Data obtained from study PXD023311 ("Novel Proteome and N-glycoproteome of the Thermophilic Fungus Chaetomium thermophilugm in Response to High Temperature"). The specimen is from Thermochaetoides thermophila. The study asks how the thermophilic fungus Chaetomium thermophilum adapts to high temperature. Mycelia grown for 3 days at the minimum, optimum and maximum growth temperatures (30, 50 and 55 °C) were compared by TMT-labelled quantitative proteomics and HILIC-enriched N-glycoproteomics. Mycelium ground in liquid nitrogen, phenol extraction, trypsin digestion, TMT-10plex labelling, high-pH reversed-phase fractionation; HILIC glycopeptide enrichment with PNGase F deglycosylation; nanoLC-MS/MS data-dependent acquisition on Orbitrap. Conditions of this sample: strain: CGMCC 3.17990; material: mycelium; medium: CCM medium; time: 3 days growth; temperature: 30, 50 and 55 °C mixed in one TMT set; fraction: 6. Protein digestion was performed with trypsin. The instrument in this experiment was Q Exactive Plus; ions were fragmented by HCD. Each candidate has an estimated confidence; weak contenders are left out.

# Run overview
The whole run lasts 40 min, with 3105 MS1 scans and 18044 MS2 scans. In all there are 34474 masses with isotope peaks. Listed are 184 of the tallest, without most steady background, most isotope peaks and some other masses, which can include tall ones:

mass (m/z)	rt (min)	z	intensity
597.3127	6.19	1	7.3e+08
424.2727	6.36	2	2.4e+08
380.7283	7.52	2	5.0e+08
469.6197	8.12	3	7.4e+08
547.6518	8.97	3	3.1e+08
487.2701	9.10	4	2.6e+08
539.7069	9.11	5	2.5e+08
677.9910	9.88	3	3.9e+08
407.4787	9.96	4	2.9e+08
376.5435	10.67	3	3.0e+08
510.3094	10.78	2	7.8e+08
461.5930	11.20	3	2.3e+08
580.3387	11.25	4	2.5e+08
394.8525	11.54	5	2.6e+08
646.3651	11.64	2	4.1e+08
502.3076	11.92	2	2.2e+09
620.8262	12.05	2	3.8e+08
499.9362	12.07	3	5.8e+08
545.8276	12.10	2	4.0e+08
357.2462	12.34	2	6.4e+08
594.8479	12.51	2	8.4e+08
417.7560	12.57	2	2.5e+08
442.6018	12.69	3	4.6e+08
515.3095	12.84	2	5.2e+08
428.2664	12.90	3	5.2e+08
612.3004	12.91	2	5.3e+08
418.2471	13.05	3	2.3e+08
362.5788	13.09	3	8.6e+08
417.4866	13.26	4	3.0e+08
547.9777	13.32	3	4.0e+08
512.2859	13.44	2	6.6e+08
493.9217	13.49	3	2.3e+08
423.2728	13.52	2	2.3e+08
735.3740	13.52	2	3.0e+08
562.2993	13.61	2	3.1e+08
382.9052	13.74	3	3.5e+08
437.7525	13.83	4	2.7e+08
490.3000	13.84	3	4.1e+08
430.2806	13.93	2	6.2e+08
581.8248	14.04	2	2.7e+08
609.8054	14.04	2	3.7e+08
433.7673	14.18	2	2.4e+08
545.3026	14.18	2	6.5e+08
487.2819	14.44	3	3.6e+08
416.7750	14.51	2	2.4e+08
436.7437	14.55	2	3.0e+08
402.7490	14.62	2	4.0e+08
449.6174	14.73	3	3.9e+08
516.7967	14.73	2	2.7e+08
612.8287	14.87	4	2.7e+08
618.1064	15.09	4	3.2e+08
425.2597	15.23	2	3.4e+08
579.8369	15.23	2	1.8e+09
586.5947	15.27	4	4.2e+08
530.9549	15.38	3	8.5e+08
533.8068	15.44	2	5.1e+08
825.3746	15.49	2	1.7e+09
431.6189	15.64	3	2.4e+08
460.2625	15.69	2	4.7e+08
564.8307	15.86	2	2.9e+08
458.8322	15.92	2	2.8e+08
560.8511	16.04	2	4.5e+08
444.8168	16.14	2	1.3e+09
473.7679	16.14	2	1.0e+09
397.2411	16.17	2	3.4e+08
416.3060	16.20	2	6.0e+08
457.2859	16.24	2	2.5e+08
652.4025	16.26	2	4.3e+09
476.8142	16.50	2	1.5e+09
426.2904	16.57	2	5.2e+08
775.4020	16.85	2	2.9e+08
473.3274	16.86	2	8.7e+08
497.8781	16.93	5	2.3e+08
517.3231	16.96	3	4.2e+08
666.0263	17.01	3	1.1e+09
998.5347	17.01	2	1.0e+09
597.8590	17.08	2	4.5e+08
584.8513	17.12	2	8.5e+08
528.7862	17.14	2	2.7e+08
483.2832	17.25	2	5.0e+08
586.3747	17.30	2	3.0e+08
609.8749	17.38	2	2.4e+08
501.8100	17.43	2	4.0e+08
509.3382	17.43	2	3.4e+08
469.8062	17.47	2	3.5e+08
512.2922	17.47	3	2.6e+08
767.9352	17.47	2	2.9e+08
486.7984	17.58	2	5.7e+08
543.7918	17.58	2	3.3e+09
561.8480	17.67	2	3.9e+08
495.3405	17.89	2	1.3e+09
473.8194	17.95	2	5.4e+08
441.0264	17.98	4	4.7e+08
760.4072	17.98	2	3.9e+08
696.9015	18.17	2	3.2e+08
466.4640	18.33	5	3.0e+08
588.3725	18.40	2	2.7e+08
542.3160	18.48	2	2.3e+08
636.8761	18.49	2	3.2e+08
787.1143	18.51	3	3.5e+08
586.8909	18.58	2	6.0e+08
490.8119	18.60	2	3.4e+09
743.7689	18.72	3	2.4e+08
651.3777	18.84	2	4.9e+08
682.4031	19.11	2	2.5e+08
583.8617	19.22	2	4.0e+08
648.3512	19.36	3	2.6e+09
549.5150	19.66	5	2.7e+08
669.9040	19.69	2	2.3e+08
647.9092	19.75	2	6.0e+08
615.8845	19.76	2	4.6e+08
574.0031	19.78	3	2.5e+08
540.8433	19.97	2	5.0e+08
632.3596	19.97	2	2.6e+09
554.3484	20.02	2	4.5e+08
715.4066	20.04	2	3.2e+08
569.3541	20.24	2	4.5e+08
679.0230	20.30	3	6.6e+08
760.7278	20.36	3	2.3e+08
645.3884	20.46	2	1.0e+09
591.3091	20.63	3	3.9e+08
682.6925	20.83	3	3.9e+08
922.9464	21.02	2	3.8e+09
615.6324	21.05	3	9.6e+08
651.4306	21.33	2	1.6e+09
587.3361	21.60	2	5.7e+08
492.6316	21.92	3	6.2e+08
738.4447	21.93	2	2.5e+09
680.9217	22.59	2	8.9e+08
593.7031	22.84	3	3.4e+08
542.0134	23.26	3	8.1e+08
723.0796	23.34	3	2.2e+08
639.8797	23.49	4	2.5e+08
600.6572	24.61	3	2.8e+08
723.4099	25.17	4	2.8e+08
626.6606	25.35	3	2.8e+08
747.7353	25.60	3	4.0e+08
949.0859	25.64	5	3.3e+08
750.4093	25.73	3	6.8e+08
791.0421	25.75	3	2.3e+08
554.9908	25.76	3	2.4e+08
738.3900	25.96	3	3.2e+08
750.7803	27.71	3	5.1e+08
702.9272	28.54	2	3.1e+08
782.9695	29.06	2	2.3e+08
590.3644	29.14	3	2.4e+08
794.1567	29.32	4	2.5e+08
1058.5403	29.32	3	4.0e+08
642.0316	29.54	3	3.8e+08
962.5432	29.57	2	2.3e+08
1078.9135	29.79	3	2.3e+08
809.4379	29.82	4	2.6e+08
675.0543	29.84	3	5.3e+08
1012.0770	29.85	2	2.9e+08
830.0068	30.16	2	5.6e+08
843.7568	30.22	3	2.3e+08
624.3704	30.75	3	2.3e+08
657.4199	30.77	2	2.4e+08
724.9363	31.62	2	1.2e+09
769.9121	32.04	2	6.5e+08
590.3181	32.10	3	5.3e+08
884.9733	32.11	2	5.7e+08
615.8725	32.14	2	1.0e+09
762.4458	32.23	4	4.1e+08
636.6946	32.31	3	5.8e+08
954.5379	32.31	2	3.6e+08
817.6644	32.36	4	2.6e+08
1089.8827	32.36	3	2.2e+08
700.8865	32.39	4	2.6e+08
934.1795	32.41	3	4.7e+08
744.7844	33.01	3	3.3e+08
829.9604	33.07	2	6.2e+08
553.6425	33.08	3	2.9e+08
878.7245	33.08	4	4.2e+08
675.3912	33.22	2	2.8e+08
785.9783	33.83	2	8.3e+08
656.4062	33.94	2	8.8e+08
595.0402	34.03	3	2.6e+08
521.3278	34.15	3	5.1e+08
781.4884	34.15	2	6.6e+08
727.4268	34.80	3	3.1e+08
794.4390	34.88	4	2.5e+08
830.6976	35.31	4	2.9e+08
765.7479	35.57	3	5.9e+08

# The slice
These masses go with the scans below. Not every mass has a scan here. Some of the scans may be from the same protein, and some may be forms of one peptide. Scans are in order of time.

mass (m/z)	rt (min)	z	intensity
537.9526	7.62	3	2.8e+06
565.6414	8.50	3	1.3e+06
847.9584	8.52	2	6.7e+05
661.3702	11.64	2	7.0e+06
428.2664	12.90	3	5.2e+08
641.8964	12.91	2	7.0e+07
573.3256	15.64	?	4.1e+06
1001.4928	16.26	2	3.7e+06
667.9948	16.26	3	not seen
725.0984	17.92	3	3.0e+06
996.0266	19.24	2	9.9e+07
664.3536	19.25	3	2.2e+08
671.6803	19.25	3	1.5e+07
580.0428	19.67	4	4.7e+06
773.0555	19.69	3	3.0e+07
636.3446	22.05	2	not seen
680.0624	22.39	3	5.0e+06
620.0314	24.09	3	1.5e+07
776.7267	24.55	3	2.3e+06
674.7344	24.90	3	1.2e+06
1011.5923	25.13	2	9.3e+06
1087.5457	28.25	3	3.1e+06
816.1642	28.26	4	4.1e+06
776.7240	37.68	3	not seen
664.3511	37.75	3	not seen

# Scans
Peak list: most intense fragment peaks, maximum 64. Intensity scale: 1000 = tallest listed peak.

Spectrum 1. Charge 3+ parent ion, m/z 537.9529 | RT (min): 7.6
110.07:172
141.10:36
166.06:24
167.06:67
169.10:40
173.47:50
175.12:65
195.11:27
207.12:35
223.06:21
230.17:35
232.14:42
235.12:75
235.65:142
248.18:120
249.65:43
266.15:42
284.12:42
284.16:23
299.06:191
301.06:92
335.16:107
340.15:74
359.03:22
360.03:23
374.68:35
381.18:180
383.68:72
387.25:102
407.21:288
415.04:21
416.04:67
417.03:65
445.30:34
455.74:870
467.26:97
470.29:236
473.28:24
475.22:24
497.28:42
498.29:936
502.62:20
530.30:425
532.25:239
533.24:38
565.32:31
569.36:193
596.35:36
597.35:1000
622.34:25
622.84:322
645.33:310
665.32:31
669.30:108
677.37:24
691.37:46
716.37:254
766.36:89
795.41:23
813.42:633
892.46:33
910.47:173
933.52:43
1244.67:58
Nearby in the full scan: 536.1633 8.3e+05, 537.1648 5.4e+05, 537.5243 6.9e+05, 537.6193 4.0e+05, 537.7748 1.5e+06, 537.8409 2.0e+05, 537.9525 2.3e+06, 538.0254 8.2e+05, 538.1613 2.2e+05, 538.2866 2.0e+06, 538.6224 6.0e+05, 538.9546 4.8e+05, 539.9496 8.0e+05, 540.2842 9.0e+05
Peak identities: none made
Proposed peptide: no confident match

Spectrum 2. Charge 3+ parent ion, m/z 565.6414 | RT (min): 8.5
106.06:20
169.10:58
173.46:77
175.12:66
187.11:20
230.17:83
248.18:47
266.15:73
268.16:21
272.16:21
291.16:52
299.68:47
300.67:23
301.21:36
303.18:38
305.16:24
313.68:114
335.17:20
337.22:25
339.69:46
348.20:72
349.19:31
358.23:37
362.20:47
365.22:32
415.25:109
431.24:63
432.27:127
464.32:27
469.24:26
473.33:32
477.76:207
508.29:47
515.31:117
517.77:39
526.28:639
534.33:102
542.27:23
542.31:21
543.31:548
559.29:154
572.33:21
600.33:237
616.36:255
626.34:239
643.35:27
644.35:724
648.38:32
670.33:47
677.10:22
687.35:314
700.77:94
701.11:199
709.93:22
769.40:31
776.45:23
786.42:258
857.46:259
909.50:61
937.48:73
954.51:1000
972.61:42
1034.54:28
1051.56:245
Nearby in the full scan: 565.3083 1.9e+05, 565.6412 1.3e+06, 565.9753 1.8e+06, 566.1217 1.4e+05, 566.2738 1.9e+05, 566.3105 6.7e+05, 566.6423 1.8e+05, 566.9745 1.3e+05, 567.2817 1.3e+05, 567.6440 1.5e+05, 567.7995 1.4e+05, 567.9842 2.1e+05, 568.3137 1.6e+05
Peak identities: 175.12 -> y1; 303.18 -> y2; 431.24 -> y3; 559.29 -> y4; 687.35 -> y5; 786.42 -> y6; 857.46 -> y7; 954.51 -> y8; 477.76 -> y8(2+); 1051.56 -> y9; 526.28 -> y9(2+); 301.21 -> b1; 358.23 -> b2; 415.25 -> b3; 543.31 -> b4; 644.35 -> b5; 909.50 -> b8; 542.27 -> y4-NH3; 670.33 -> y5-NH3; 769.40 -> y6-NH3; 937.48 -> y8-NH3; 469.24 -> y8-NH3(2+); 1034.54 -> y9-NH3; 517.77 -> y9-NH3(2+); 626.34 -> b5-H2O; 515.31 -> a4; 616.36 -> a5; 169.10 -> internal PA; 266.15 -> internal PPA; 268.16 -> internal PAV; 365.22 -> internal PPAV; 230.17 -> tag ion
Proposed peptide: [+229.1629]-AGGQTPPAVQQQQR
Estimated confidence: secure

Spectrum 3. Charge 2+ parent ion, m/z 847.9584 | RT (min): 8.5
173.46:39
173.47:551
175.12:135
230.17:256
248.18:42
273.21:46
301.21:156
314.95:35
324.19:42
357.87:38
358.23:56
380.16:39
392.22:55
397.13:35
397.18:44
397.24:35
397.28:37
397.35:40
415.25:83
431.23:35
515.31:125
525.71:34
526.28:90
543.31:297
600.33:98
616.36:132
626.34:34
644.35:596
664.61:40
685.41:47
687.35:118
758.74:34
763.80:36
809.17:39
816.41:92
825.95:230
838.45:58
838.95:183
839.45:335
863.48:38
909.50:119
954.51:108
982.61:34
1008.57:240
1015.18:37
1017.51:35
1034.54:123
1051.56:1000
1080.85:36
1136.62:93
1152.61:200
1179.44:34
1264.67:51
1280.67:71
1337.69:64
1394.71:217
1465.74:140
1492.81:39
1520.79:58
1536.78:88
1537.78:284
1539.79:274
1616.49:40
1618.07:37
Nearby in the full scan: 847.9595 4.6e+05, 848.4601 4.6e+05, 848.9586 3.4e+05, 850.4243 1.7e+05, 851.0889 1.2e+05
Same neutral mass as scan 2, in a different charge state and at about the same time. Shared peaks include that scan's b5, b8, y1, y3, y5, y8, y9 and y9(2+).
Peak identities: 175.12 -> y1; 431.23 -> y3; 687.35 -> y5; 954.51 -> y8; 1051.56 -> y9; 526.28 -> y9(2+); 1152.61 -> y10; 1280.67 -> y11; 1337.69 -> y12; 1394.71 -> y13; 301.21 -> b1; 358.23 -> b2; 415.25 -> b3; 543.31 -> b4; 644.35 -> b5; 909.50 -> b8; 1008.57 -> b9; 1136.62 -> b10; 1264.67 -> b11; 1520.79 -> b13; 1034.54 -> y9-NH3; 397.24 -> b3-H2O; 626.34 -> b5-H2O; 273.21 -> a1; 515.31 -> a4; 616.36 -> a5; 1492.81 -> a13; 838.95 -> prec-H2O(2+); 839.45 -> prec-NH3(2+); 230.17 -> tag ion
Proposed peptide: [+229.1629]-AGGQTPPAVQQQQR
Estimated confidence: secure

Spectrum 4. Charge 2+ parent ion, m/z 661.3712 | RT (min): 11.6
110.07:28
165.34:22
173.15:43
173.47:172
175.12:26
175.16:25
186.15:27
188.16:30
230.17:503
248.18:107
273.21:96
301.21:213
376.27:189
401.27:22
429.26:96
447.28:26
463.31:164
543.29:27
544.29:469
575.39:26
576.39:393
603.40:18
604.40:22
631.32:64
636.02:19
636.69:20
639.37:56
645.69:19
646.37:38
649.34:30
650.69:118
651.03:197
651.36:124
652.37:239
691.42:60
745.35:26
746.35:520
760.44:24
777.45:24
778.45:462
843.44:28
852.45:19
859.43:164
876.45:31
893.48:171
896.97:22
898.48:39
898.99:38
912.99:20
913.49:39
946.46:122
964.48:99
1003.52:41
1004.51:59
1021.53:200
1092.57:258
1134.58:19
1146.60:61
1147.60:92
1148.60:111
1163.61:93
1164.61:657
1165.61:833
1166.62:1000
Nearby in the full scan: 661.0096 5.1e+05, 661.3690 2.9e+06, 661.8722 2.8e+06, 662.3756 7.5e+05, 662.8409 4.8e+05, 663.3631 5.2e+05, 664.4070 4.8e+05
Peak identities: 376.27 -> y1; 463.31 -> y2; 576.39 -> y3; 691.42 -> y4; 778.45 -> y5; 893.48 -> y6; 1021.53 -> y7; 301.21 -> b1; 429.26 -> b2; 544.29 -> b3; 631.32 -> b4; 746.35 -> b5; 859.43 -> b6; 946.46 -> b7; 760.44 -> y5-H2O; 876.45 -> y6-NH3; 1003.52 -> y7-H2O; 1004.51 -> y7-NH3; 273.21 -> a1; 401.27 -> a2; 652.37 -> prec-H2O(2+); 230.17 -> tag ion
Proposed peptide: [+229.1629]-AQDSDLSK[+229.1629]
Estimated confidence: secure

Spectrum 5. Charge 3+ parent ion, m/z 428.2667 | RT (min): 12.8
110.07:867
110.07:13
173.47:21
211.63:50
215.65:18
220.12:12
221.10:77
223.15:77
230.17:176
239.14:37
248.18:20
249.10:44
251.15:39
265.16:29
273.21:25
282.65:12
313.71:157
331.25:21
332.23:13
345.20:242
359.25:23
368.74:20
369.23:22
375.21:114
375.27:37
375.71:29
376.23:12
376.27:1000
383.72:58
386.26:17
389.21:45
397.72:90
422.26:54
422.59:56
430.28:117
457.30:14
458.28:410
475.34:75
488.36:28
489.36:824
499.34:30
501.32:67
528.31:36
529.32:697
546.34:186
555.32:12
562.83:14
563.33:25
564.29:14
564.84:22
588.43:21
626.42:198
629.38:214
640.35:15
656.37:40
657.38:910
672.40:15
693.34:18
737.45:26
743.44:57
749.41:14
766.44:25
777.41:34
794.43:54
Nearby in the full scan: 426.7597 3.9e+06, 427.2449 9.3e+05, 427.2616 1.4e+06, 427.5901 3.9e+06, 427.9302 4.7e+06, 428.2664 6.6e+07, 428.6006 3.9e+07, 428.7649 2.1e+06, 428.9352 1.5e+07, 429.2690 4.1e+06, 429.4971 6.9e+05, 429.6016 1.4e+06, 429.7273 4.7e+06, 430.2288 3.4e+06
Peak identities: 376.27 -> y1; 489.36 -> y2; 626.42 -> y3; 313.71 -> y3(2+); 345.20 -> b1; 458.28 -> b2; 529.32 -> b3; 657.38 -> b4; 794.43 -> b5; 397.72 -> b5(2+); 359.25 -> y1-NH3; 737.45 -> y4-NH3; 369.23 -> y4-NH3(2+); 640.35 -> b4-NH3; 777.41 -> b5-NH3; 389.21 -> b5-NH3(2+); 430.28 -> a2; 501.32 -> a3; 629.38 -> a4; 766.44 -> a5; 422.26 -> prec-H2O(3+); 422.59 -> prec-NH3(3+); 223.15 -> internal HI-CO; 251.15 -> internal HI; 110.07 -> imm H; 230.17 -> tag ion
Proposed peptide: [+229.1629]-DIAQHIK[+229.1629]
Estimated confidence: secure

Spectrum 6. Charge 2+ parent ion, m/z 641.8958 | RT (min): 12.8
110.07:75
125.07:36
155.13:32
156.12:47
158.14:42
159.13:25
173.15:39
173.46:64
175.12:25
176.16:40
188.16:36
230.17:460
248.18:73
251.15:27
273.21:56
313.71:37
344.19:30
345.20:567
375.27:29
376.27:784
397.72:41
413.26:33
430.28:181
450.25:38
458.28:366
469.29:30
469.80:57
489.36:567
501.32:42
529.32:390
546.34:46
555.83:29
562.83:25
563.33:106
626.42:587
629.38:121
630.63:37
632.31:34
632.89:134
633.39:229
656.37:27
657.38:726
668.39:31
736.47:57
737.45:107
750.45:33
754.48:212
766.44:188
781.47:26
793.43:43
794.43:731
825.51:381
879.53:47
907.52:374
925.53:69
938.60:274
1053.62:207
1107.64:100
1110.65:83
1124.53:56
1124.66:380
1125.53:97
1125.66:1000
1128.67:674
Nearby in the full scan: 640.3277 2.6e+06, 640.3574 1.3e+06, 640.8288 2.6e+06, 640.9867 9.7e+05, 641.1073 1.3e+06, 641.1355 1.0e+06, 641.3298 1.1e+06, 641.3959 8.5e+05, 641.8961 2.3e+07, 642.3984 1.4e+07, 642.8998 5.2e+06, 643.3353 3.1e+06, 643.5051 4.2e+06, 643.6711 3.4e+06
The same neutral mass as scan 5, at another charge and at about the same time. Shared peaks include that scan's b2, b3, b4, b5, b5(2+), y1, y2 and y3.
Peak identities: 376.27 -> y1; 489.36 -> y2; 626.42 -> y3; 754.48 -> y4; 825.51 -> y5; 413.26 -> y5(2+); 938.60 -> y6; 469.80 -> y6(2+); 345.20 -> b1; 458.28 -> b2; 529.32 -> b3; 657.38 -> b4; 794.43 -> b5; 397.72 -> b5(2+); 907.52 -> b6; 736.47 -> y4-H2O; 737.45 -> y4-NH3; 430.28 -> a2; 501.32 -> a3; 629.38 -> a4; 766.44 -> a5; 879.53 -> a6; 632.89 -> prec-H2O(2+); 633.39 -> prec-NH3(2+); 251.15 -> internal HI; 450.25 -> internal IAQH; 110.07 -> imm H; 230.17 -> tag ion
Proposed peptide: [+229.1629]-DIAQHIK[+229.1629]
Estimated confidence: secure

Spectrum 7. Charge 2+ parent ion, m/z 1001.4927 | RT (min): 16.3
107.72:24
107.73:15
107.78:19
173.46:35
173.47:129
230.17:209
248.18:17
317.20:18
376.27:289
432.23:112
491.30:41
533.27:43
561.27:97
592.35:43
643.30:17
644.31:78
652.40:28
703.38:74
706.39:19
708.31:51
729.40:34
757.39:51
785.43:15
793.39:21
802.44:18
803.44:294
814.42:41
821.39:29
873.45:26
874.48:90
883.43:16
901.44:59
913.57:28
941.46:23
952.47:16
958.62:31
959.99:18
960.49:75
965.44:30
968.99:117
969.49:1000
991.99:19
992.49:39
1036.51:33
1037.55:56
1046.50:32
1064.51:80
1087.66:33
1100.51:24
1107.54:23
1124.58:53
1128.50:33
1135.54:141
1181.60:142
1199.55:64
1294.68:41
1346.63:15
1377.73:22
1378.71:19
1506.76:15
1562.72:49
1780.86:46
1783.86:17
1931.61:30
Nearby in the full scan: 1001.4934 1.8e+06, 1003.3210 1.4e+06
Peak identities: 376.27 -> y1; 491.30 -> y2; 592.35 -> y3; 706.39 -> y4; 803.44 -> y5; 874.48 -> y6; 1037.55 -> y7; 1124.58 -> y8; 1181.60 -> y9; 1294.68 -> y10; 317.20 -> b1; 432.23 -> b2; 561.27 -> b3; 708.31 -> b4; 821.39 -> b5; 965.44 -> b7; 1128.50 -> b8; 1199.55 -> b9; 785.43 -> y5-H2O; 1107.54 -> y8-NH3; 1377.73 -> y11-CH4SO; 1506.76 -> y12-CH4SO; 644.31 -> b4-CH4SO; 757.39 -> b5-CH4SO; 814.42 -> b6-CH4SO; 901.44 -> b7-CH4SO; 1064.51 -> b8-CH4SO; 1135.54 -> b9-CH4SO; 1562.72 -> b13-CH4SO; 533.27 -> a3; 793.39 -> a5; 1100.51 -> a8; 969.49 -> prec-CH4SO(2+); 992.49 -> prec-H2O(2+); 230.17 -> tag ion
Proposed peptide: [+229.1629]-SDEM[+15.9949]IGSYAPNTDK[+229.1629]
Estimated confidence: secure

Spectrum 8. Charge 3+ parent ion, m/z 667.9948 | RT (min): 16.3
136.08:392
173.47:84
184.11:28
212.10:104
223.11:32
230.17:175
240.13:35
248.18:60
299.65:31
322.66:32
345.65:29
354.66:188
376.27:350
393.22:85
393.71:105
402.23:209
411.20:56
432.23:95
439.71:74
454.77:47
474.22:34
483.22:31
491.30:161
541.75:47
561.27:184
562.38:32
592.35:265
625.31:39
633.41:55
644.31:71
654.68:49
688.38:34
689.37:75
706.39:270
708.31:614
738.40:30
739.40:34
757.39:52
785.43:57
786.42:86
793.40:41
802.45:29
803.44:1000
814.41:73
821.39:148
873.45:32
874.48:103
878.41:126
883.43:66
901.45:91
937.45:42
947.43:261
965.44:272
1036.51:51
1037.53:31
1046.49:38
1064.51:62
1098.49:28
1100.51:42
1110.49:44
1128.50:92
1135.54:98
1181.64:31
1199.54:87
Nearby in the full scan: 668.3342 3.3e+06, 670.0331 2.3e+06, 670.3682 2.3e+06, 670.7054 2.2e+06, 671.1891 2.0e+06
The same neutral mass as scan 7, in a different charge state and at about the same time. Recurring here: scan 7's b8, b9, y1, y2, y3, y4, y5 and y6.
Peak identities: 376.27 -> y1; 491.30 -> y2; 592.35 -> y3; 706.39 -> y4; 803.44 -> y5; 402.23 -> y5(2+); 874.48 -> y6; 432.23 -> b2; 561.27 -> b3; 708.31 -> b4; 821.39 -> b5; 878.41 -> b6; 965.44 -> b7; 1128.50 -> b8; 1199.54 -> b9; 688.38 -> y4-H2O; 689.37 -> y4-NH3; 785.43 -> y5-H2O; 786.42 -> y5-NH3; 393.22 -> y5-H2O(2+); 393.71 -> y5-NH3(2+); 644.31 -> b4-CH4SO; 757.39 -> b5-CH4SO; 814.41 -> b6-CH4SO; 901.45 -> b7-CH4SO; 947.43 -> b7-H2O; 1064.51 -> b8-CH4SO; 1110.49 -> b8-H2O; 1135.54 -> b9-CH4SO; 793.40 -> a5; 937.45 -> a7; 1100.51 -> a8; 184.11 -> internal PN-CO; 212.10 -> internal PN; 136.08 -> imm Y; 230.17 -> tag ion
Proposed peptide: [+229.1629]-SDEM[+15.9949]IGSYAPNTDK[+229.1629]
Estimated confidence: secure

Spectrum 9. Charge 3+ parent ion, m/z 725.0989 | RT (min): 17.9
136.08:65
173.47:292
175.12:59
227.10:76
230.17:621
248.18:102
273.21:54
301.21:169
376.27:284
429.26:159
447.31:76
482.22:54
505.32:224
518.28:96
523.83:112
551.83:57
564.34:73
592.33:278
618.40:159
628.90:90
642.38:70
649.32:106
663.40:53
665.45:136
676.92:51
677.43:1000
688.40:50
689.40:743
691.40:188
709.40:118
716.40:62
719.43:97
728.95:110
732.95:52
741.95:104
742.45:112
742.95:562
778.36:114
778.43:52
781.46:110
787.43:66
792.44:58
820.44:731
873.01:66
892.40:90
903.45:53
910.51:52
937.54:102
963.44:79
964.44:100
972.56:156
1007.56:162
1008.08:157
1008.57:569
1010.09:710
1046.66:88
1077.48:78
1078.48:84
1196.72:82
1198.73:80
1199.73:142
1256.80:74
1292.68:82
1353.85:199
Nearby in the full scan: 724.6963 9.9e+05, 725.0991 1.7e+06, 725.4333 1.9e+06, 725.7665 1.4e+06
Peak identities: 376.27 -> y1; 505.32 -> y2; 689.40 -> y4; 1046.66 -> y5; 523.83 -> y5(2+); 1256.80 -> y7; 628.90 -> y7(2+); 1353.85 -> y8; 677.43 -> y8(2+); 741.95 -> y9(2+); 873.01 -> y11(2+); 301.21 -> b1; 429.26 -> b2; 592.33 -> b3; 691.40 -> b4; 820.44 -> b5; 742.95 -> b9(2+); 732.95 -> y9-H2O(2+); 273.21 -> a1; 564.34 -> a3; 663.40 -> a4; 792.44 -> a5; 227.10 -> internal EP; 665.45 -> internal PPLK[+229.1629]; 136.08 -> imm Y; 230.17 -> tag ion; 742.45 -> y9(2+) M+1
Proposed peptide: [+229.1629]-AQYVEPPLK[+229.1629]PSEK[+229.1629]
Estimated confidence: secure
Further peaks fit a co-eluting peptide: [+229.1629]-SSNMENANSPEYLEK[+229.1629], 3+, precursor 724.36. Ions: 518.28 -> b3; 618.40 -> y3; 649.32 -> b4; 778.36 -> b5; 781.46 -> y4; 892.40 -> b6; 910.51 -> y5; 963.44 -> b7; 1007.56 -> y6; 1077.48 -> b8

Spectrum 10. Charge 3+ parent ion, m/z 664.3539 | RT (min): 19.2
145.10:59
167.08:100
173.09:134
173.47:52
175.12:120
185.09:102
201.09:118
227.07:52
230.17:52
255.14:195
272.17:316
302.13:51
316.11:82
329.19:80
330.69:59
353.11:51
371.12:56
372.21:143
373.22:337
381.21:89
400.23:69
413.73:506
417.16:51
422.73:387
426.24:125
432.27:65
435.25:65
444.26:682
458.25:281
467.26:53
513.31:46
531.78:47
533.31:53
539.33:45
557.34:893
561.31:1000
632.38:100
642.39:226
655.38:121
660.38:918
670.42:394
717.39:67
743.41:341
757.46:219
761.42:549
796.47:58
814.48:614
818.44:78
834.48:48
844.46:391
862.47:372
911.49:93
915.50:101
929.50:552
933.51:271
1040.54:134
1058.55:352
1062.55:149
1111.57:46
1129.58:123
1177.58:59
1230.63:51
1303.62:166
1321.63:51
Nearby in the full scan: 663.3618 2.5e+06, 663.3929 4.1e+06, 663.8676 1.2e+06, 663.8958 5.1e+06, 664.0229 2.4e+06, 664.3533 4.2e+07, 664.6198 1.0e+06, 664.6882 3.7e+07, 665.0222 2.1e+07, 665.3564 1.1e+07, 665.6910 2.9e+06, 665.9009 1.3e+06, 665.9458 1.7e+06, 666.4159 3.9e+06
Peak identities: 175.12 -> y1; 272.17 -> y2; 373.22 -> y3; 444.26 -> y4; 557.34 -> y5; 670.42 -> y6; 757.46 -> y7; 814.48 -> y8; 929.50 -> y9; 1058.55 -> y10; 1129.58 -> y11; 1230.63 -> y12; 432.27 -> b2; 561.31 -> b3; 660.38 -> b4; 761.42 -> b5; 862.47 -> b6; 933.51 -> b7; 1062.55 -> b8; 1177.58 -> b9; 1321.63 -> b11; 255.14 -> y2-NH3; 426.24 -> y4-H2O; 539.33 -> y5-H2O; 796.47 -> y8-H2O; 911.49 -> y9-H2O; 1040.54 -> y10-H2O; 1111.57 -> y11-H2O; 743.41 -> b5-H2O; 844.46 -> b6-H2O; 915.50 -> b7-H2O; 1303.62 -> b11-H2O; 533.31 -> a3; 632.38 -> a4; 834.48 -> a6; 145.10 -> internal TA-CO; 173.09 -> internal TA; 201.09 -> internal AE; 302.13 -> internal TAE; 316.11 -> internal AED; 417.16 -> internal TAED; 230.17 -> tag ion
Proposed peptide: [+229.1629]-TTEVTTAEDGSLIATPR
Estimated confidence: secure

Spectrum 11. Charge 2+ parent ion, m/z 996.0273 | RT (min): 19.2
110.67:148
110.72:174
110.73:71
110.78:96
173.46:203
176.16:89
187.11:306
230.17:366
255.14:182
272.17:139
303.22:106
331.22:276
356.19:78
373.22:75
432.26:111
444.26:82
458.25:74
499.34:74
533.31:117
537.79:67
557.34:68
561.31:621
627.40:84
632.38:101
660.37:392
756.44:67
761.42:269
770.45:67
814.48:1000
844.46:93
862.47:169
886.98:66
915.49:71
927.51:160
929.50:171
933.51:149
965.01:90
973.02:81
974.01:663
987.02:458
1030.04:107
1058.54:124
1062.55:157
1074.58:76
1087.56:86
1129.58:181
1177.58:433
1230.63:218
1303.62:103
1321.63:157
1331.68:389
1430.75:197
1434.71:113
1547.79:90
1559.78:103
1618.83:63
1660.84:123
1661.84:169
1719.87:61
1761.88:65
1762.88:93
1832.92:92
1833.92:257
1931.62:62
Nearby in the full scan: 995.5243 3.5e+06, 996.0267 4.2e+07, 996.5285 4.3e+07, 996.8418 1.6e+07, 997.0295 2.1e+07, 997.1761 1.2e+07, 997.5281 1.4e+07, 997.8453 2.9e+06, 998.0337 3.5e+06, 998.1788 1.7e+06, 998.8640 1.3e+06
The same neutral mass as scan 10, at another charge and at about the same time. The peaks in common include scan 10's y3, y4, y5, y8, y9, y10, y11 and y12.
Peak identities: 272.17 -> y2; 373.22 -> y3; 444.26 -> y4; 557.34 -> y5; 814.48 -> y8; 929.50 -> y9; 1058.54 -> y10; 1129.58 -> y11; 1230.63 -> y12; 1331.68 -> y13; 1430.75 -> y14; 1559.78 -> y15; 1660.84 -> y16; 331.22 -> b1; 432.26 -> b2; 561.31 -> b3; 660.37 -> b4; 761.42 -> b5; 862.47 -> b6; 933.51 -> b7; 1062.55 -> b8; 1177.58 -> b9; 1321.63 -> b11; 1434.71 -> b12; 1547.79 -> b13; 1618.83 -> b14; 1719.87 -> b15; 255.14 -> y2-NH3; 356.19 -> y3-NH3; 844.46 -> b6-H2O; 915.49 -> b7-H2O; 1303.62 -> b11-H2O; 303.22 -> a1; 533.31 -> a3; 632.38 -> a4; 987.02 -> prec-H2O(2+); 230.17 -> tag ion; 1661.84 -> y16 M+1
Proposed peptide: [+229.1629]-TTEVTTAEDGSLIATPR
Estimated confidence: secure

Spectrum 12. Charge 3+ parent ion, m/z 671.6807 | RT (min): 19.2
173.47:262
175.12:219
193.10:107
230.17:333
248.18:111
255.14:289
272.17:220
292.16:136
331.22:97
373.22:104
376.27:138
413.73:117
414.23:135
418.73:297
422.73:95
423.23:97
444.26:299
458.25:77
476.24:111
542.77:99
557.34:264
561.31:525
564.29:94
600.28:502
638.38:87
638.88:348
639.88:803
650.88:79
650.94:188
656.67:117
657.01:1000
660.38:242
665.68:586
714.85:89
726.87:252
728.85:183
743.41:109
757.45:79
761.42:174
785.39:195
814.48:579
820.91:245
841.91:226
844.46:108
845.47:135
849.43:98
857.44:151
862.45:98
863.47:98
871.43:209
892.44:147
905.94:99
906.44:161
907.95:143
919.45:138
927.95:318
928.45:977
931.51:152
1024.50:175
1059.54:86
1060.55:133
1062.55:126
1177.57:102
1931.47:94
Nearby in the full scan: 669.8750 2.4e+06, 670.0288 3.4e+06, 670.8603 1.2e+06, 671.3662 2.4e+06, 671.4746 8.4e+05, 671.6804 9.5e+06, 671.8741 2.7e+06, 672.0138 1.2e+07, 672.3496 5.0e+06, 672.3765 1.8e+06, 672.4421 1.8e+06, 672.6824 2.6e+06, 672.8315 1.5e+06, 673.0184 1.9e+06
Against scan 11, the neutral mass is about 21.98 Da heavier. Shared peaks include that scan's b4, b5, b8, y2, y3, y4, y5 and y8.
Peak identities: 175.12 -> y1; 272.17 -> y2; 373.22 -> y3; 444.26 -> y4; 557.34 -> y5; 757.45 -> y7; 814.48 -> y8; 476.24 -> y9(2+); 726.87 -> y14(2+); 841.91 -> y16(2+); 331.22 -> b1; 561.31 -> b3; 660.38 -> b4; 761.42 -> b5; 1062.55 -> b8; 255.14 -> y2-NH3; 743.41 -> b5-H2O; 844.46 -> b6-H2O; 665.68 -> prec-H2O(3+); 230.17 -> tag ion
Proposed peptide: [+229.1629]-TTEVTTAEDGSLIATPR plus a sodium ion in place of a proton (+21.982 Da), site not determined
Estimated confidence: probable

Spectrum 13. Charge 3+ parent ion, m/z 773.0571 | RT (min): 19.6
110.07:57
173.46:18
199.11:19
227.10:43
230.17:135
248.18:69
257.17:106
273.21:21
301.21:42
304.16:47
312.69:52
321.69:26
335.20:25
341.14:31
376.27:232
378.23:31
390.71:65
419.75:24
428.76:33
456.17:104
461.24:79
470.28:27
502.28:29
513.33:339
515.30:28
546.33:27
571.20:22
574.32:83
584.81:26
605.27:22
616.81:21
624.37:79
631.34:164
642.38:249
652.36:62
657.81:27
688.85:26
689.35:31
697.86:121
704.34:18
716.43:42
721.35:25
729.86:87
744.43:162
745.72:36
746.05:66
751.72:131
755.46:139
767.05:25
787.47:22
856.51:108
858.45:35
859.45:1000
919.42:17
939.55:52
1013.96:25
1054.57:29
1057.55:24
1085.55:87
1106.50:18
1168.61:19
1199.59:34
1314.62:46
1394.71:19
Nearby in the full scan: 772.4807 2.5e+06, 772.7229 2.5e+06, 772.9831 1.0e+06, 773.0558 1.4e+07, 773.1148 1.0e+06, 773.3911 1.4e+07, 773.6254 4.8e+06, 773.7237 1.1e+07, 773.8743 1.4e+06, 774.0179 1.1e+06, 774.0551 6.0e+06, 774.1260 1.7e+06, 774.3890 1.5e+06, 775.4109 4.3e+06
Peak identities: 376.27 -> y1; 513.33 -> y2; 257.17 -> y2(2+); 642.38 -> y3; 321.69 -> y3(2+); 755.46 -> y4; 378.23 -> y4(2+); 856.51 -> y5; 428.76 -> y5(2+); 502.28 -> y6(2+); 616.81 -> y8(2+); 729.86 -> y10(2+); 301.21 -> b1; 461.24 -> b2; 574.32 -> b3; 631.34 -> b4; 744.43 -> b5; 859.45 -> b6; 1085.55 -> b8; 1199.59 -> b9; 1314.62 -> b10; 624.37 -> y3-H2O; 312.69 -> y3-H2O(2+); 419.75 -> y5-H2O(2+); 939.55 -> y6-CH4SO; 470.28 -> y6-CH4SO(2+); 1054.57 -> y7-CH4SO; 1168.61 -> y8-CH4SO; 584.81 -> y8-CH4SO(2+); 1394.71 -> y10-CH4SO; 697.86 -> y10-CH4SO(2+); 721.35 -> y10-NH3(2+); 273.21 -> a1; 546.33 -> a3; 716.43 -> a5; 1057.55 -> a8; 751.72 -> prec-CH4SO(3+); 767.05 -> prec-H2O(3+); 199.11 -> internal PE-CO; 227.10 -> internal PE; 341.14 -> internal PEN; 456.17 -> internal DPEN; 110.07 -> imm H; 230.17 -> tag ion
Proposed peptide: [+229.1629]-AC[+57.0215]LGLDPENDM[+15.9949]TLEHK[+229.1629]
Estimated confidence: secure

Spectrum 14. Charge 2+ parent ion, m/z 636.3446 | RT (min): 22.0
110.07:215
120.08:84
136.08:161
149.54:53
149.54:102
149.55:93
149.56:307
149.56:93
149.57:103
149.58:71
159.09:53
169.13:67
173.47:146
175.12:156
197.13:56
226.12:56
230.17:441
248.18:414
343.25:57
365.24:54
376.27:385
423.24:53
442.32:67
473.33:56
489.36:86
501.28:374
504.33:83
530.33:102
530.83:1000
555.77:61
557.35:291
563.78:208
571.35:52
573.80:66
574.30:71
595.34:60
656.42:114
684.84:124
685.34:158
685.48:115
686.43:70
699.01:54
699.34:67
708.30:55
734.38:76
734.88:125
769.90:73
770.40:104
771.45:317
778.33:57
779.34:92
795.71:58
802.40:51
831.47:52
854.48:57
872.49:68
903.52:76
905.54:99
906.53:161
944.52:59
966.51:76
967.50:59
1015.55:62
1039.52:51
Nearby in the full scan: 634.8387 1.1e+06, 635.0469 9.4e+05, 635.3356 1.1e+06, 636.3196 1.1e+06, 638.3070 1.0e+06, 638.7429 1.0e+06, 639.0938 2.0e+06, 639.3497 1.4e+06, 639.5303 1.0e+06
Peak identities: none made
Proposed peptide: no peptide assigned

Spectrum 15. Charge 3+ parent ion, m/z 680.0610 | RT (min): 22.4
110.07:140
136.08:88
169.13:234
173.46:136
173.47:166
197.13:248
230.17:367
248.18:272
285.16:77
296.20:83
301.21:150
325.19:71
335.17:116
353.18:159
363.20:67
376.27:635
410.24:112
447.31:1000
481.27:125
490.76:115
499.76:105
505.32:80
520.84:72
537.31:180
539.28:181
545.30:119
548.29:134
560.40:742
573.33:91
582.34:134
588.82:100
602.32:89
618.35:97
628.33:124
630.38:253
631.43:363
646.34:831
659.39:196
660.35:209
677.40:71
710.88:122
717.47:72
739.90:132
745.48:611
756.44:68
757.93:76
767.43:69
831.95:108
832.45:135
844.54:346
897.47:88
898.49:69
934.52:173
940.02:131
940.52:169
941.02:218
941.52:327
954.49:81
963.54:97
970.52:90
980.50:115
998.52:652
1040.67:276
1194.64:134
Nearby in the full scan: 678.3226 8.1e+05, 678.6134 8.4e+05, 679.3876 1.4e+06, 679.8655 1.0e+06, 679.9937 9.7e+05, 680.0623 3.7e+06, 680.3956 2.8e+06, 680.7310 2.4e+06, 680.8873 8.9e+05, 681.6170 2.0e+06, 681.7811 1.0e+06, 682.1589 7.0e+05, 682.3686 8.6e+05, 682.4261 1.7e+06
Peak identities: 376.27 -> y1; 447.31 -> y2; 560.40 -> y3; 631.43 -> y4; 745.48 -> y5; 844.54 -> y6; 1040.67 -> y8; 520.84 -> y8(2+); 301.21 -> b1; 545.30 -> b3; 646.34 -> b4; 897.47 -> b7; 998.52 -> b8; 1194.64 -> b10; 582.34 -> b4-CH4SO; 628.33 -> b4-H2O; 934.52 -> b8-CH4SO; 980.50 -> b8-H2O; 618.35 -> a4; 970.52 -> a8; 169.13 -> internal PV-CO; 197.13 -> internal PV; 285.16 -> internal VNA; 296.20 -> internal PVV; 353.18 -> internal TPPG; 410.24 -> internal PVVN; 481.27 -> internal PVVNA; 230.17 -> tag ion
Proposed peptide: [+229.1629]-APM[+15.9949]TPPGTPVVNALAK[+229.1629]
Estimated confidence: secure

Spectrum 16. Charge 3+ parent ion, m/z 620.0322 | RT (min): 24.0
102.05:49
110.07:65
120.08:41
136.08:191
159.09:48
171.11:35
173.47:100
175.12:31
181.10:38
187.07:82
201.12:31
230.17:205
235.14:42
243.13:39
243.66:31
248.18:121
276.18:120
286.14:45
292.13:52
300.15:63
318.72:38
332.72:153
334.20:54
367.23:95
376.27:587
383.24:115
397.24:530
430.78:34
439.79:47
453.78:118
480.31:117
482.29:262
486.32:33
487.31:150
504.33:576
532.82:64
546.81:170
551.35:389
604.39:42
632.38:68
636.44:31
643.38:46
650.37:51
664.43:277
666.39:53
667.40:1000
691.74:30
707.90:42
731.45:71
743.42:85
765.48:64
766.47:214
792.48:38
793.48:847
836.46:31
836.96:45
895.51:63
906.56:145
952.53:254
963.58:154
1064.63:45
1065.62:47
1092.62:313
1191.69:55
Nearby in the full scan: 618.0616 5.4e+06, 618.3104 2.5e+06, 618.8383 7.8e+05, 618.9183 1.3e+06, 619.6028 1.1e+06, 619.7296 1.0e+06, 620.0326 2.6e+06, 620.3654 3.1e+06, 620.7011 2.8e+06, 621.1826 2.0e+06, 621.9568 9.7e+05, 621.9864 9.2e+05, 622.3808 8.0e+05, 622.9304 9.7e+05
Peak identities: 376.27 -> y1; 504.33 -> y2; 667.40 -> y3; 334.20 -> y3(2+); 766.47 -> y4; 895.51 -> y5; 952.53 -> y6; 1065.62 -> y7; 367.23 -> b1; 480.31 -> b2; 551.35 -> b3; 276.18 -> b3(2+); 664.43 -> b4; 332.72 -> b4(2+); 793.48 -> b5; 397.24 -> b5(2+); 906.56 -> b6; 453.78 -> b6(2+); 963.58 -> b7; 482.29 -> b7(2+); 1092.62 -> b8; 546.81 -> b8(2+); 1191.69 -> b9; 486.32 -> y2-H2O; 487.31 -> y2-NH3; 650.37 -> y3-NH3; 636.44 -> a4; 765.48 -> a5; 1064.63 -> a8; 171.11 -> internal IG; 187.07 -> internal GE; 243.13 -> internal LE; 286.14 -> internal GEV; 292.13 -> internal YQ; 300.15 -> internal EIG; 102.05 -> imm E; 110.07 -> imm H; 136.08 -> imm Y; 230.17 -> tag ion
Proposed peptide: [+229.1629]-HLALEIGEVYQK[+229.1629]
Estimated confidence: secure

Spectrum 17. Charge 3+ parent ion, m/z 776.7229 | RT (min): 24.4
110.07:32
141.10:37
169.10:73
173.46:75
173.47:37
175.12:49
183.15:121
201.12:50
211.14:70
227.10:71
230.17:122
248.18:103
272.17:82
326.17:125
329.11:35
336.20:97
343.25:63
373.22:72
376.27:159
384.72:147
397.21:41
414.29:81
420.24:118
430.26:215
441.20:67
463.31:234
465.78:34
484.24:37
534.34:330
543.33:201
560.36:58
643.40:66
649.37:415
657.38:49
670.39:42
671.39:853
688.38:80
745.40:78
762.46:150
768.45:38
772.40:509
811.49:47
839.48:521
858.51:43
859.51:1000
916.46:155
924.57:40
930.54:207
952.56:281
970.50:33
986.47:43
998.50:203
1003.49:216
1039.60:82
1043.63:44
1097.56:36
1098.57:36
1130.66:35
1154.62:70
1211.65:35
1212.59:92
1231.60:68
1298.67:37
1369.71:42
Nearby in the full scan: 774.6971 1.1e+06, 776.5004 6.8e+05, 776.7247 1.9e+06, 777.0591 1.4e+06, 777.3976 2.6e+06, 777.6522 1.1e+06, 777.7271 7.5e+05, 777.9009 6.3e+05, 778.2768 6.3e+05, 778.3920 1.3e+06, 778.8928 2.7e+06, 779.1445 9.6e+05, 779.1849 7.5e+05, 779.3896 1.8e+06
Peak identities: 175.12 -> y1; 272.17 -> y2; 373.22 -> y3; 688.38 -> y6; 745.40 -> y7; 916.46 -> y9; 1003.49 -> y10; 1231.60 -> y12; 343.25 -> b1; 414.29 -> b2; 543.33 -> b3; 657.38 -> b4; 772.40 -> b5; 998.50 -> b7; 1097.56 -> b8; 1212.59 -> b9; 986.47 -> y10-NH3; 1098.57 -> y11-H2O; 970.50 -> a7; 326.17 -> internal PEV; 441.20 -> internal DPEV; 230.17 -> tag ion
Proposed peptide: [+229.1629]-LAENDPEVDLSGNGPAFTPR
Estimated confidence: secure

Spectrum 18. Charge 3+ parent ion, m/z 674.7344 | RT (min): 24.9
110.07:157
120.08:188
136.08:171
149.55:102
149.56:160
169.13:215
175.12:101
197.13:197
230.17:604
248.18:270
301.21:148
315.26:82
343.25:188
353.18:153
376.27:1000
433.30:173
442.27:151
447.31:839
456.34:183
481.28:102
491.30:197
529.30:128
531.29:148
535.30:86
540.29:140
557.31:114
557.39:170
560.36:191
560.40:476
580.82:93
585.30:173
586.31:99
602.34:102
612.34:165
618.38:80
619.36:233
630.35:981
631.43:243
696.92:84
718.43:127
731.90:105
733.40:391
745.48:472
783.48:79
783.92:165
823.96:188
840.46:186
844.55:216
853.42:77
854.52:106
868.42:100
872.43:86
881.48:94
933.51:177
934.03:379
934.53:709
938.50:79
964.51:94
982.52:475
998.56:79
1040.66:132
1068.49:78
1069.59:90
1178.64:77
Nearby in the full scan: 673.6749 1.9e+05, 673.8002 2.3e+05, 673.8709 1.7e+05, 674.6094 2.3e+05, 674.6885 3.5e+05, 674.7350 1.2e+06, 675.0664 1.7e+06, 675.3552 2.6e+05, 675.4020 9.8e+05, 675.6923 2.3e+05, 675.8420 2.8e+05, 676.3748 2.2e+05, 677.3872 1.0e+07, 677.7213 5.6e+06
Relative to scan 15, this peptide measures about 15.98 Da lighter. The peaks in common include that scan's b1, y1, y2, y3, y4, y5, y6 and y8. Shifted by that mass: that scan's b4 to 630.35, b7 to 881.48, b8 to 982.52, b10 to 1178.64.
Peak identities: 376.27 -> y1; 447.31 -> y2; 560.40 -> y3; 631.43 -> y4; 745.48 -> y5; 844.55 -> y6; 1040.66 -> y8; 696.92 -> y12(2+); 301.21 -> b1; 529.30 -> b3; 630.35 -> b4; 881.48 -> b7; 982.52 -> b8; 1178.64 -> b10; 612.34 -> b4-H2O; 964.51 -> b8-H2O; 169.13 -> internal PV-CO; 197.13 -> internal PV; 353.18 -> internal TPPG; 481.28 -> internal PVVNA; 230.17 -> tag ion
Proposed peptide: [+229.1629]-APMTPPGTPVVNALAK[+229.1629]
Estimated confidence: probable

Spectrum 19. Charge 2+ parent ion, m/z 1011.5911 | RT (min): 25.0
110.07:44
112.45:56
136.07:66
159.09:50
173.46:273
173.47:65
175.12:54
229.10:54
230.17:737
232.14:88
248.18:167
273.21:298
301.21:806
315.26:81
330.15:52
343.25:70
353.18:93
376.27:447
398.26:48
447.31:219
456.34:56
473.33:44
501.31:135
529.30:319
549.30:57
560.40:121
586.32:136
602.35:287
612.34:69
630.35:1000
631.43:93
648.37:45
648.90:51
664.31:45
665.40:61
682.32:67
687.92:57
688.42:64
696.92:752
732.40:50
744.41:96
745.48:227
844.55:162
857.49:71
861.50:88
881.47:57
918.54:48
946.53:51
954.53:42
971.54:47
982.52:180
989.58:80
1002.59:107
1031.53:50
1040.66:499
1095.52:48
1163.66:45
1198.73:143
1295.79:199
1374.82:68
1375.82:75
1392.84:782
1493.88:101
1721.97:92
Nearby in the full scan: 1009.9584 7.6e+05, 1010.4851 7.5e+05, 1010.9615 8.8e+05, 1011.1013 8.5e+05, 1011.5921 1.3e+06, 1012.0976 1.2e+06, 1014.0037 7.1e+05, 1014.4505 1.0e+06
The same neutral mass as scan 18, at another charge and at about the same time. Recurring here: scan 18's y1, y2, y3, y4, y5, y6, y8 and y12(2+).
Peak identities: 376.27 -> y1; 447.31 -> y2; 560.40 -> y3; 631.43 -> y4; 745.48 -> y5; 844.55 -> y6; 1040.66 -> y8; 1198.73 -> y10; 1295.79 -> y11; 1392.84 -> y12; 696.92 -> y12(2+); 1493.88 -> y13; 1721.97 -> y15; 301.21 -> b1; 398.26 -> b2; 529.30 -> b3; 630.35 -> b4; 881.47 -> b7; 982.52 -> b8; 1374.82 -> y12-H2O; 1375.82 -> y12-NH3; 687.92 -> y12-H2O(2+); 612.34 -> b4-H2O; 273.21 -> a1; 501.31 -> a3; 602.35 -> a4; 954.53 -> a8; 1002.59 -> prec-H2O(2+); 229.10 -> internal PM; 330.15 -> internal PMT; 353.18 -> internal TPPG; 549.30 -> internal PPGTPV; 230.17 -> tag ion; 688.42 -> y12-H2O(2+) M+1
Proposed peptide: [+229.1629]-APMTPPGTPVVNALAK[+229.1629]
Estimated confidence: secure

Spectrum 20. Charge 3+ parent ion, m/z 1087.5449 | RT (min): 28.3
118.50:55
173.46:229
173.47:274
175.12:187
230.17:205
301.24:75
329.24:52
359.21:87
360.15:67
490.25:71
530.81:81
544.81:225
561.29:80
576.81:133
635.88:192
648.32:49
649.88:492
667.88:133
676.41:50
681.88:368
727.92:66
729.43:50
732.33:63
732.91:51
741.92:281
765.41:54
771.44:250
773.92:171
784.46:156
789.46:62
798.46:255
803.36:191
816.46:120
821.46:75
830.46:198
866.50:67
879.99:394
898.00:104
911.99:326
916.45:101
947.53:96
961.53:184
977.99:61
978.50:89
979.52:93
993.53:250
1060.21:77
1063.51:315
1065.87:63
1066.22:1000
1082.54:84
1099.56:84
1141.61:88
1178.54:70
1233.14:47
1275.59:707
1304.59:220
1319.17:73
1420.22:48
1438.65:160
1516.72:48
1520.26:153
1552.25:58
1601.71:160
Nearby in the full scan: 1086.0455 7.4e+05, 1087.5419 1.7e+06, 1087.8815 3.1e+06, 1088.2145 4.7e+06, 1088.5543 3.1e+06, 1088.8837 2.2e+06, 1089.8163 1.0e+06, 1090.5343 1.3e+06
Peak identities: 175.12 -> y1; 732.33 -> y6; 803.36 -> y7; 916.45 -> y8; 1063.51 -> y9; 1178.54 -> y10; 1275.59 -> y11; 1438.65 -> y12; 1601.71 -> y13; 359.21 -> b1; 490.25 -> b2; 561.29 -> b3; 648.32 -> b4; 576.81 -> b6(2+); 681.88 -> b8(2+); 773.92 -> b10(2+); 830.46 -> b11(2+); 911.99 -> b12(2+); 993.53 -> b13(2+); 1099.56 -> b15(2+); 765.41 -> b10-NH3(2+); 821.46 -> b11-H2O(2+); 1066.22 -> prec-CH4SO(3+); 360.15 -> internal PDF; 230.17 -> tag ion
Proposed peptide: [+229.1629]-EMASM[+15.9949]K[+229.1629]PLPSIYYPDFIAANQEDR
Estimated confidence: secure

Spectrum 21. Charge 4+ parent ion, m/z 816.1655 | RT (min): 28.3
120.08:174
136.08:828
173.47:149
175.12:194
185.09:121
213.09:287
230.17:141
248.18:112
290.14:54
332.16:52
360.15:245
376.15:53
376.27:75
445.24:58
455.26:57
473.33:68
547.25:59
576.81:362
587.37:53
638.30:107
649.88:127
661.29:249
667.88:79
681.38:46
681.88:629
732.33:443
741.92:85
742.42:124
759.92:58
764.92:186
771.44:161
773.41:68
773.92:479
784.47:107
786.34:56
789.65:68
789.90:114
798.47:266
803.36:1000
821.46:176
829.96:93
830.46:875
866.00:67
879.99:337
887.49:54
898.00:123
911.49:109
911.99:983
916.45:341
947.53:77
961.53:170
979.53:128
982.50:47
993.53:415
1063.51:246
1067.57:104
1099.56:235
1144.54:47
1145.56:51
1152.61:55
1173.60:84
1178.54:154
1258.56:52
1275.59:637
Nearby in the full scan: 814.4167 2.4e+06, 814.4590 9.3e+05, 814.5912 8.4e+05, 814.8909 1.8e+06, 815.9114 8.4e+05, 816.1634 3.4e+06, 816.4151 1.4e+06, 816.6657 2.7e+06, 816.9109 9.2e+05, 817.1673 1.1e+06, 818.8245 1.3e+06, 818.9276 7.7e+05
Peak identities: 175.12 -> y1; 290.14 -> y2; 547.25 -> y4; 661.29 -> y5; 732.33 -> y6; 803.36 -> y7; 916.45 -> y8; 1063.51 -> y9; 1178.54 -> y10; 1275.59 -> y11; 638.30 -> y11(2+); 1152.61 -> b6; 576.81 -> b6(2+); 681.88 -> b8(2+); 773.92 -> b10(2+); 830.46 -> b11(2+); 911.99 -> b12(2+); 993.53 -> b13(2+); 1099.56 -> b15(2+); 786.34 -> y7-NH3; 1258.56 -> y11-NH3; 764.92 -> b10-H2O(2+); 821.46 -> b11-H2O(2+); 185.09 -> internal PS; 213.09 -> internal PD; 360.15 -> internal PDF; 376.15 -> internal YPD; 120.08 -> imm F; 136.08 -> imm Y; 230.17 -> tag ion
Proposed peptide: [+229.1629]-EM[+15.9949]ASMK[+229.1629]PLPSIYYPDFIAANQEDR via the M+1 peak
Estimated confidence: favoured
Close rivals: [+229.1629]-EMASM[+15.9949]K[+229.1629]PLPSIYYPDFIAANQEDR via the M+1 peak (outside chance)
The fragments leave the site open.

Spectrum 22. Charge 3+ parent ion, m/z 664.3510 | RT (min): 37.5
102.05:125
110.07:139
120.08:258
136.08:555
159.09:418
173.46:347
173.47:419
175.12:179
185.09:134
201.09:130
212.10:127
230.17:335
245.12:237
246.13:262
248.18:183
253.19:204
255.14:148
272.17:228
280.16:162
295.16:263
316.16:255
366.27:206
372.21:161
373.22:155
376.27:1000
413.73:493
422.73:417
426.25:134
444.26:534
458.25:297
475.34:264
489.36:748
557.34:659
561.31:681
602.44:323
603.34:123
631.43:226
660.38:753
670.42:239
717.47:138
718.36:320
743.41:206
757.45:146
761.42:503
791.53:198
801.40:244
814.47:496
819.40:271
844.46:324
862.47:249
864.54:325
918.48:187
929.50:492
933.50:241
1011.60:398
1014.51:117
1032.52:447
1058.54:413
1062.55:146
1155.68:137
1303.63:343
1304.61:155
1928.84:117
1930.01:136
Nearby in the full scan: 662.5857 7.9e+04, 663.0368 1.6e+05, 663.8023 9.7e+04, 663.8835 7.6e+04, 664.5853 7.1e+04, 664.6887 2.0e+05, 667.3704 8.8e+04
The same precursor as scan 10, but 18 min later. The peaks in common include that scan's y3, y4, y5, y6, y7, y8, y9 and y10.
Peak identities: 175.12 -> y1; 272.17 -> y2; 373.22 -> y3; 444.26 -> y4; 557.34 -> y5; 670.42 -> y6; 757.45 -> y7; 814.47 -> y8; 929.50 -> y9; 1058.54 -> y10; 561.31 -> b3; 660.38 -> b4; 761.42 -> b5; 862.47 -> b6; 933.50 -> b7; 1062.55 -> b8; 255.14 -> y2-NH3; 426.25 -> y4-H2O; 743.41 -> b5-H2O; 844.46 -> b6-H2O; 1303.63 -> b11-H2O; 102.05 -> imm E; 230.17 -> tag ion
Proposed peptide: [+229.1629]-TTEVTTAEDGSLIATPR
Estimated confidence: secure

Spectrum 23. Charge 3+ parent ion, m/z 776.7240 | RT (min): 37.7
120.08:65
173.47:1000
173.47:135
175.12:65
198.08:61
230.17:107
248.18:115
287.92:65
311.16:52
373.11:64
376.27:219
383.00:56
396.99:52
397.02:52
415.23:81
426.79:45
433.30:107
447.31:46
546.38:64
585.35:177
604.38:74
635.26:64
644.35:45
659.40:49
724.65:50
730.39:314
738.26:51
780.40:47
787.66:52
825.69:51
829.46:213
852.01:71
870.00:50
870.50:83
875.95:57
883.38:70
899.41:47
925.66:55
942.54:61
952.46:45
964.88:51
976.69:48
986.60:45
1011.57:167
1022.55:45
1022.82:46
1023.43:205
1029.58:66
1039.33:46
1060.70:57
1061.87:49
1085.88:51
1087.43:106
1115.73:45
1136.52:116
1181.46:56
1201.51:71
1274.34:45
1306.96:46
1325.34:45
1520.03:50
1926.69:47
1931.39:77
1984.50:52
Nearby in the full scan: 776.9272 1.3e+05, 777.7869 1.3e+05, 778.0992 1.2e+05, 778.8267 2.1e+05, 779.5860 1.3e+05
Peak identities: 175.12 -> y1; 635.26 -> y5; 883.38 -> y7; 1087.43 -> y9; 730.39 -> b5; 829.46 -> b6; 942.54 -> b7; 1029.58 -> b8; 1023.43 -> y9-CH4SO; 1136.52 -> y10-CH4SO; 1011.57 -> b8-H2O; 120.08 -> imm F; 230.17 -> tag ion
Proposed peptide: [+229.1629]-NSLADVLSVIGM[+15.9949]TFSDEER
Estimated confidence: probable

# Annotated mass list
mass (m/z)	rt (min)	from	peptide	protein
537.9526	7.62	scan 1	unknown	-
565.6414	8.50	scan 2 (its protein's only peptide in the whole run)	[+229.1629]-AGGQTPPAVQQQQR	Uncharacterized protein (G0S695) (rests on one peptide)
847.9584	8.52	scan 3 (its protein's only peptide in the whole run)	[+229.1629]-AGGQTPPAVQQQQR	Uncharacterized protein (G0S695) (rests on one peptide)
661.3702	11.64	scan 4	[+229.1629]-AQDSDLSK[+229.1629]	26S proteasome regulatory subunit RPN1 (G0S5K9)
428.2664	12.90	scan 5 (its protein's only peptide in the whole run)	[+229.1629]-DIAQHIK[+229.1629]	Dynein light chain (G0SCS3) (rests on one peptide)
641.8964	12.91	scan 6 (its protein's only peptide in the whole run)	[+229.1629]-DIAQHIK[+229.1629]	Dynein light chain (G0SCS3) (rests on one peptide)
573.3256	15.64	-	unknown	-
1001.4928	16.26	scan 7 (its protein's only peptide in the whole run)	[+229.1629]-SDEM[+15.9949]IGSYAPNTDK[+229.1629]	Rho GDP-dissociation inhibitor-like protein (G0S7N0) (rests on one peptide)
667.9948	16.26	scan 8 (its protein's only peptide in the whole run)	[+229.1629]-SDEM[+15.9949]IGSYAPNTDK[+229.1629]	Rho GDP-dissociation inhibitor-like protein (G0S7N0) (rests on one peptide)
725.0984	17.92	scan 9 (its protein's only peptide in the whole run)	[+229.1629]-AQYVEPPLK[+229.1629]PSEK[+229.1629]	tRNA-dihydrouridine(47) synthase [NAD(P)(+)] (G0SCR9) (rests on one peptide)
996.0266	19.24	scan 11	[+229.1629]-TTEVTTAEDGSLIATPR	inositol-3-phosphate synthase (G0SDP4)
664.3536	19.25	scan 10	[+229.1629]-TTEVTTAEDGSLIATPR	inositol-3-phosphate synthase (G0SDP4)
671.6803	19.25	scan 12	[+229.1629]-TTEVTTAEDGSLIATPR + a sodium ion in place of a proton (+21.982 Da) (site open)	inositol-3-phosphate synthase (G0SDP4)
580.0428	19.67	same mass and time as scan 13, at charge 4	[+229.1629]-AC[+57.0215]LGLDPENDM[+15.9949]TLEHK[+229.1629]	inositol-3-phosphate synthase (G0SDP4)
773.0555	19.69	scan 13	[+229.1629]-AC[+57.0215]LGLDPENDM[+15.9949]TLEHK[+229.1629]	inositol-3-phosphate synthase (G0SDP4)
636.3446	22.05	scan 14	unknown	-
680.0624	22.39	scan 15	[+229.1629]-APM[+15.9949]TPPGTPVVNALAK[+229.1629]	inositol-3-phosphate synthase (G0SDP4)
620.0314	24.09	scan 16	[+229.1629]-HLALEIGEVYQK[+229.1629]	26S proteasome regulatory subunit RPN1 (G0S5K9)
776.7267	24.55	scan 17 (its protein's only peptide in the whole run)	[+229.1629]-LAENDPEVDLSGNGPAFTPR	Large ribosomal subunit protein uL29m (G0S8F3) (rests on one peptide)
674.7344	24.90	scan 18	[+229.1629]-APMTPPGTPVVNALAK[+229.1629]	inositol-3-phosphate synthase (G0SDP4)
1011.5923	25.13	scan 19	[+229.1629]-APMTPPGTPVVNALAK[+229.1629]	inositol-3-phosphate synthase (G0SDP4)
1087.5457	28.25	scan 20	[+229.1629]-EMASM[+15.9949]K[+229.1629]PLPSIYYPDFIAANQEDR	inositol-3-phosphate synthase (G0SDP4)
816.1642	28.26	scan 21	[+229.1629]-EM[+15.9949]ASMK[+229.1629]PLPSIYYPDFIAANQEDR via the M+1 peak (site uncertain)	inositol-3-phosphate synthase (G0SDP4)
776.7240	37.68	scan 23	[+229.1629]-NSLADVLSVIGM[+15.9949]TFSDEER	26S proteasome regulatory subunit RPN1 (G0S5K9)
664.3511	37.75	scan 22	[+229.1629]-TTEVTTAEDGSLIATPR	inositol-3-phosphate synthase (G0SDP4)

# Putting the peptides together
- Scans 4, 16 and 23: 3 peptides of 26S proteasome regulatory subunit RPN1 (CTHT_0033320, G0S5K9, Chaetomium thermophilum). These scans cover residues 2-9, 124-142 and 167-178 of its 902 residues.
- Scans 10, 11, 12, 13, 15, 18, 19, 20, 21 and 22: 4 peptides of inositol-3-phosphate synthase (CTHT_0052500, G0SDP4, Chaetomium thermophilum). These scans cover residues 63-79, 204-227, 509-524 and 535-550 of its 552 residues.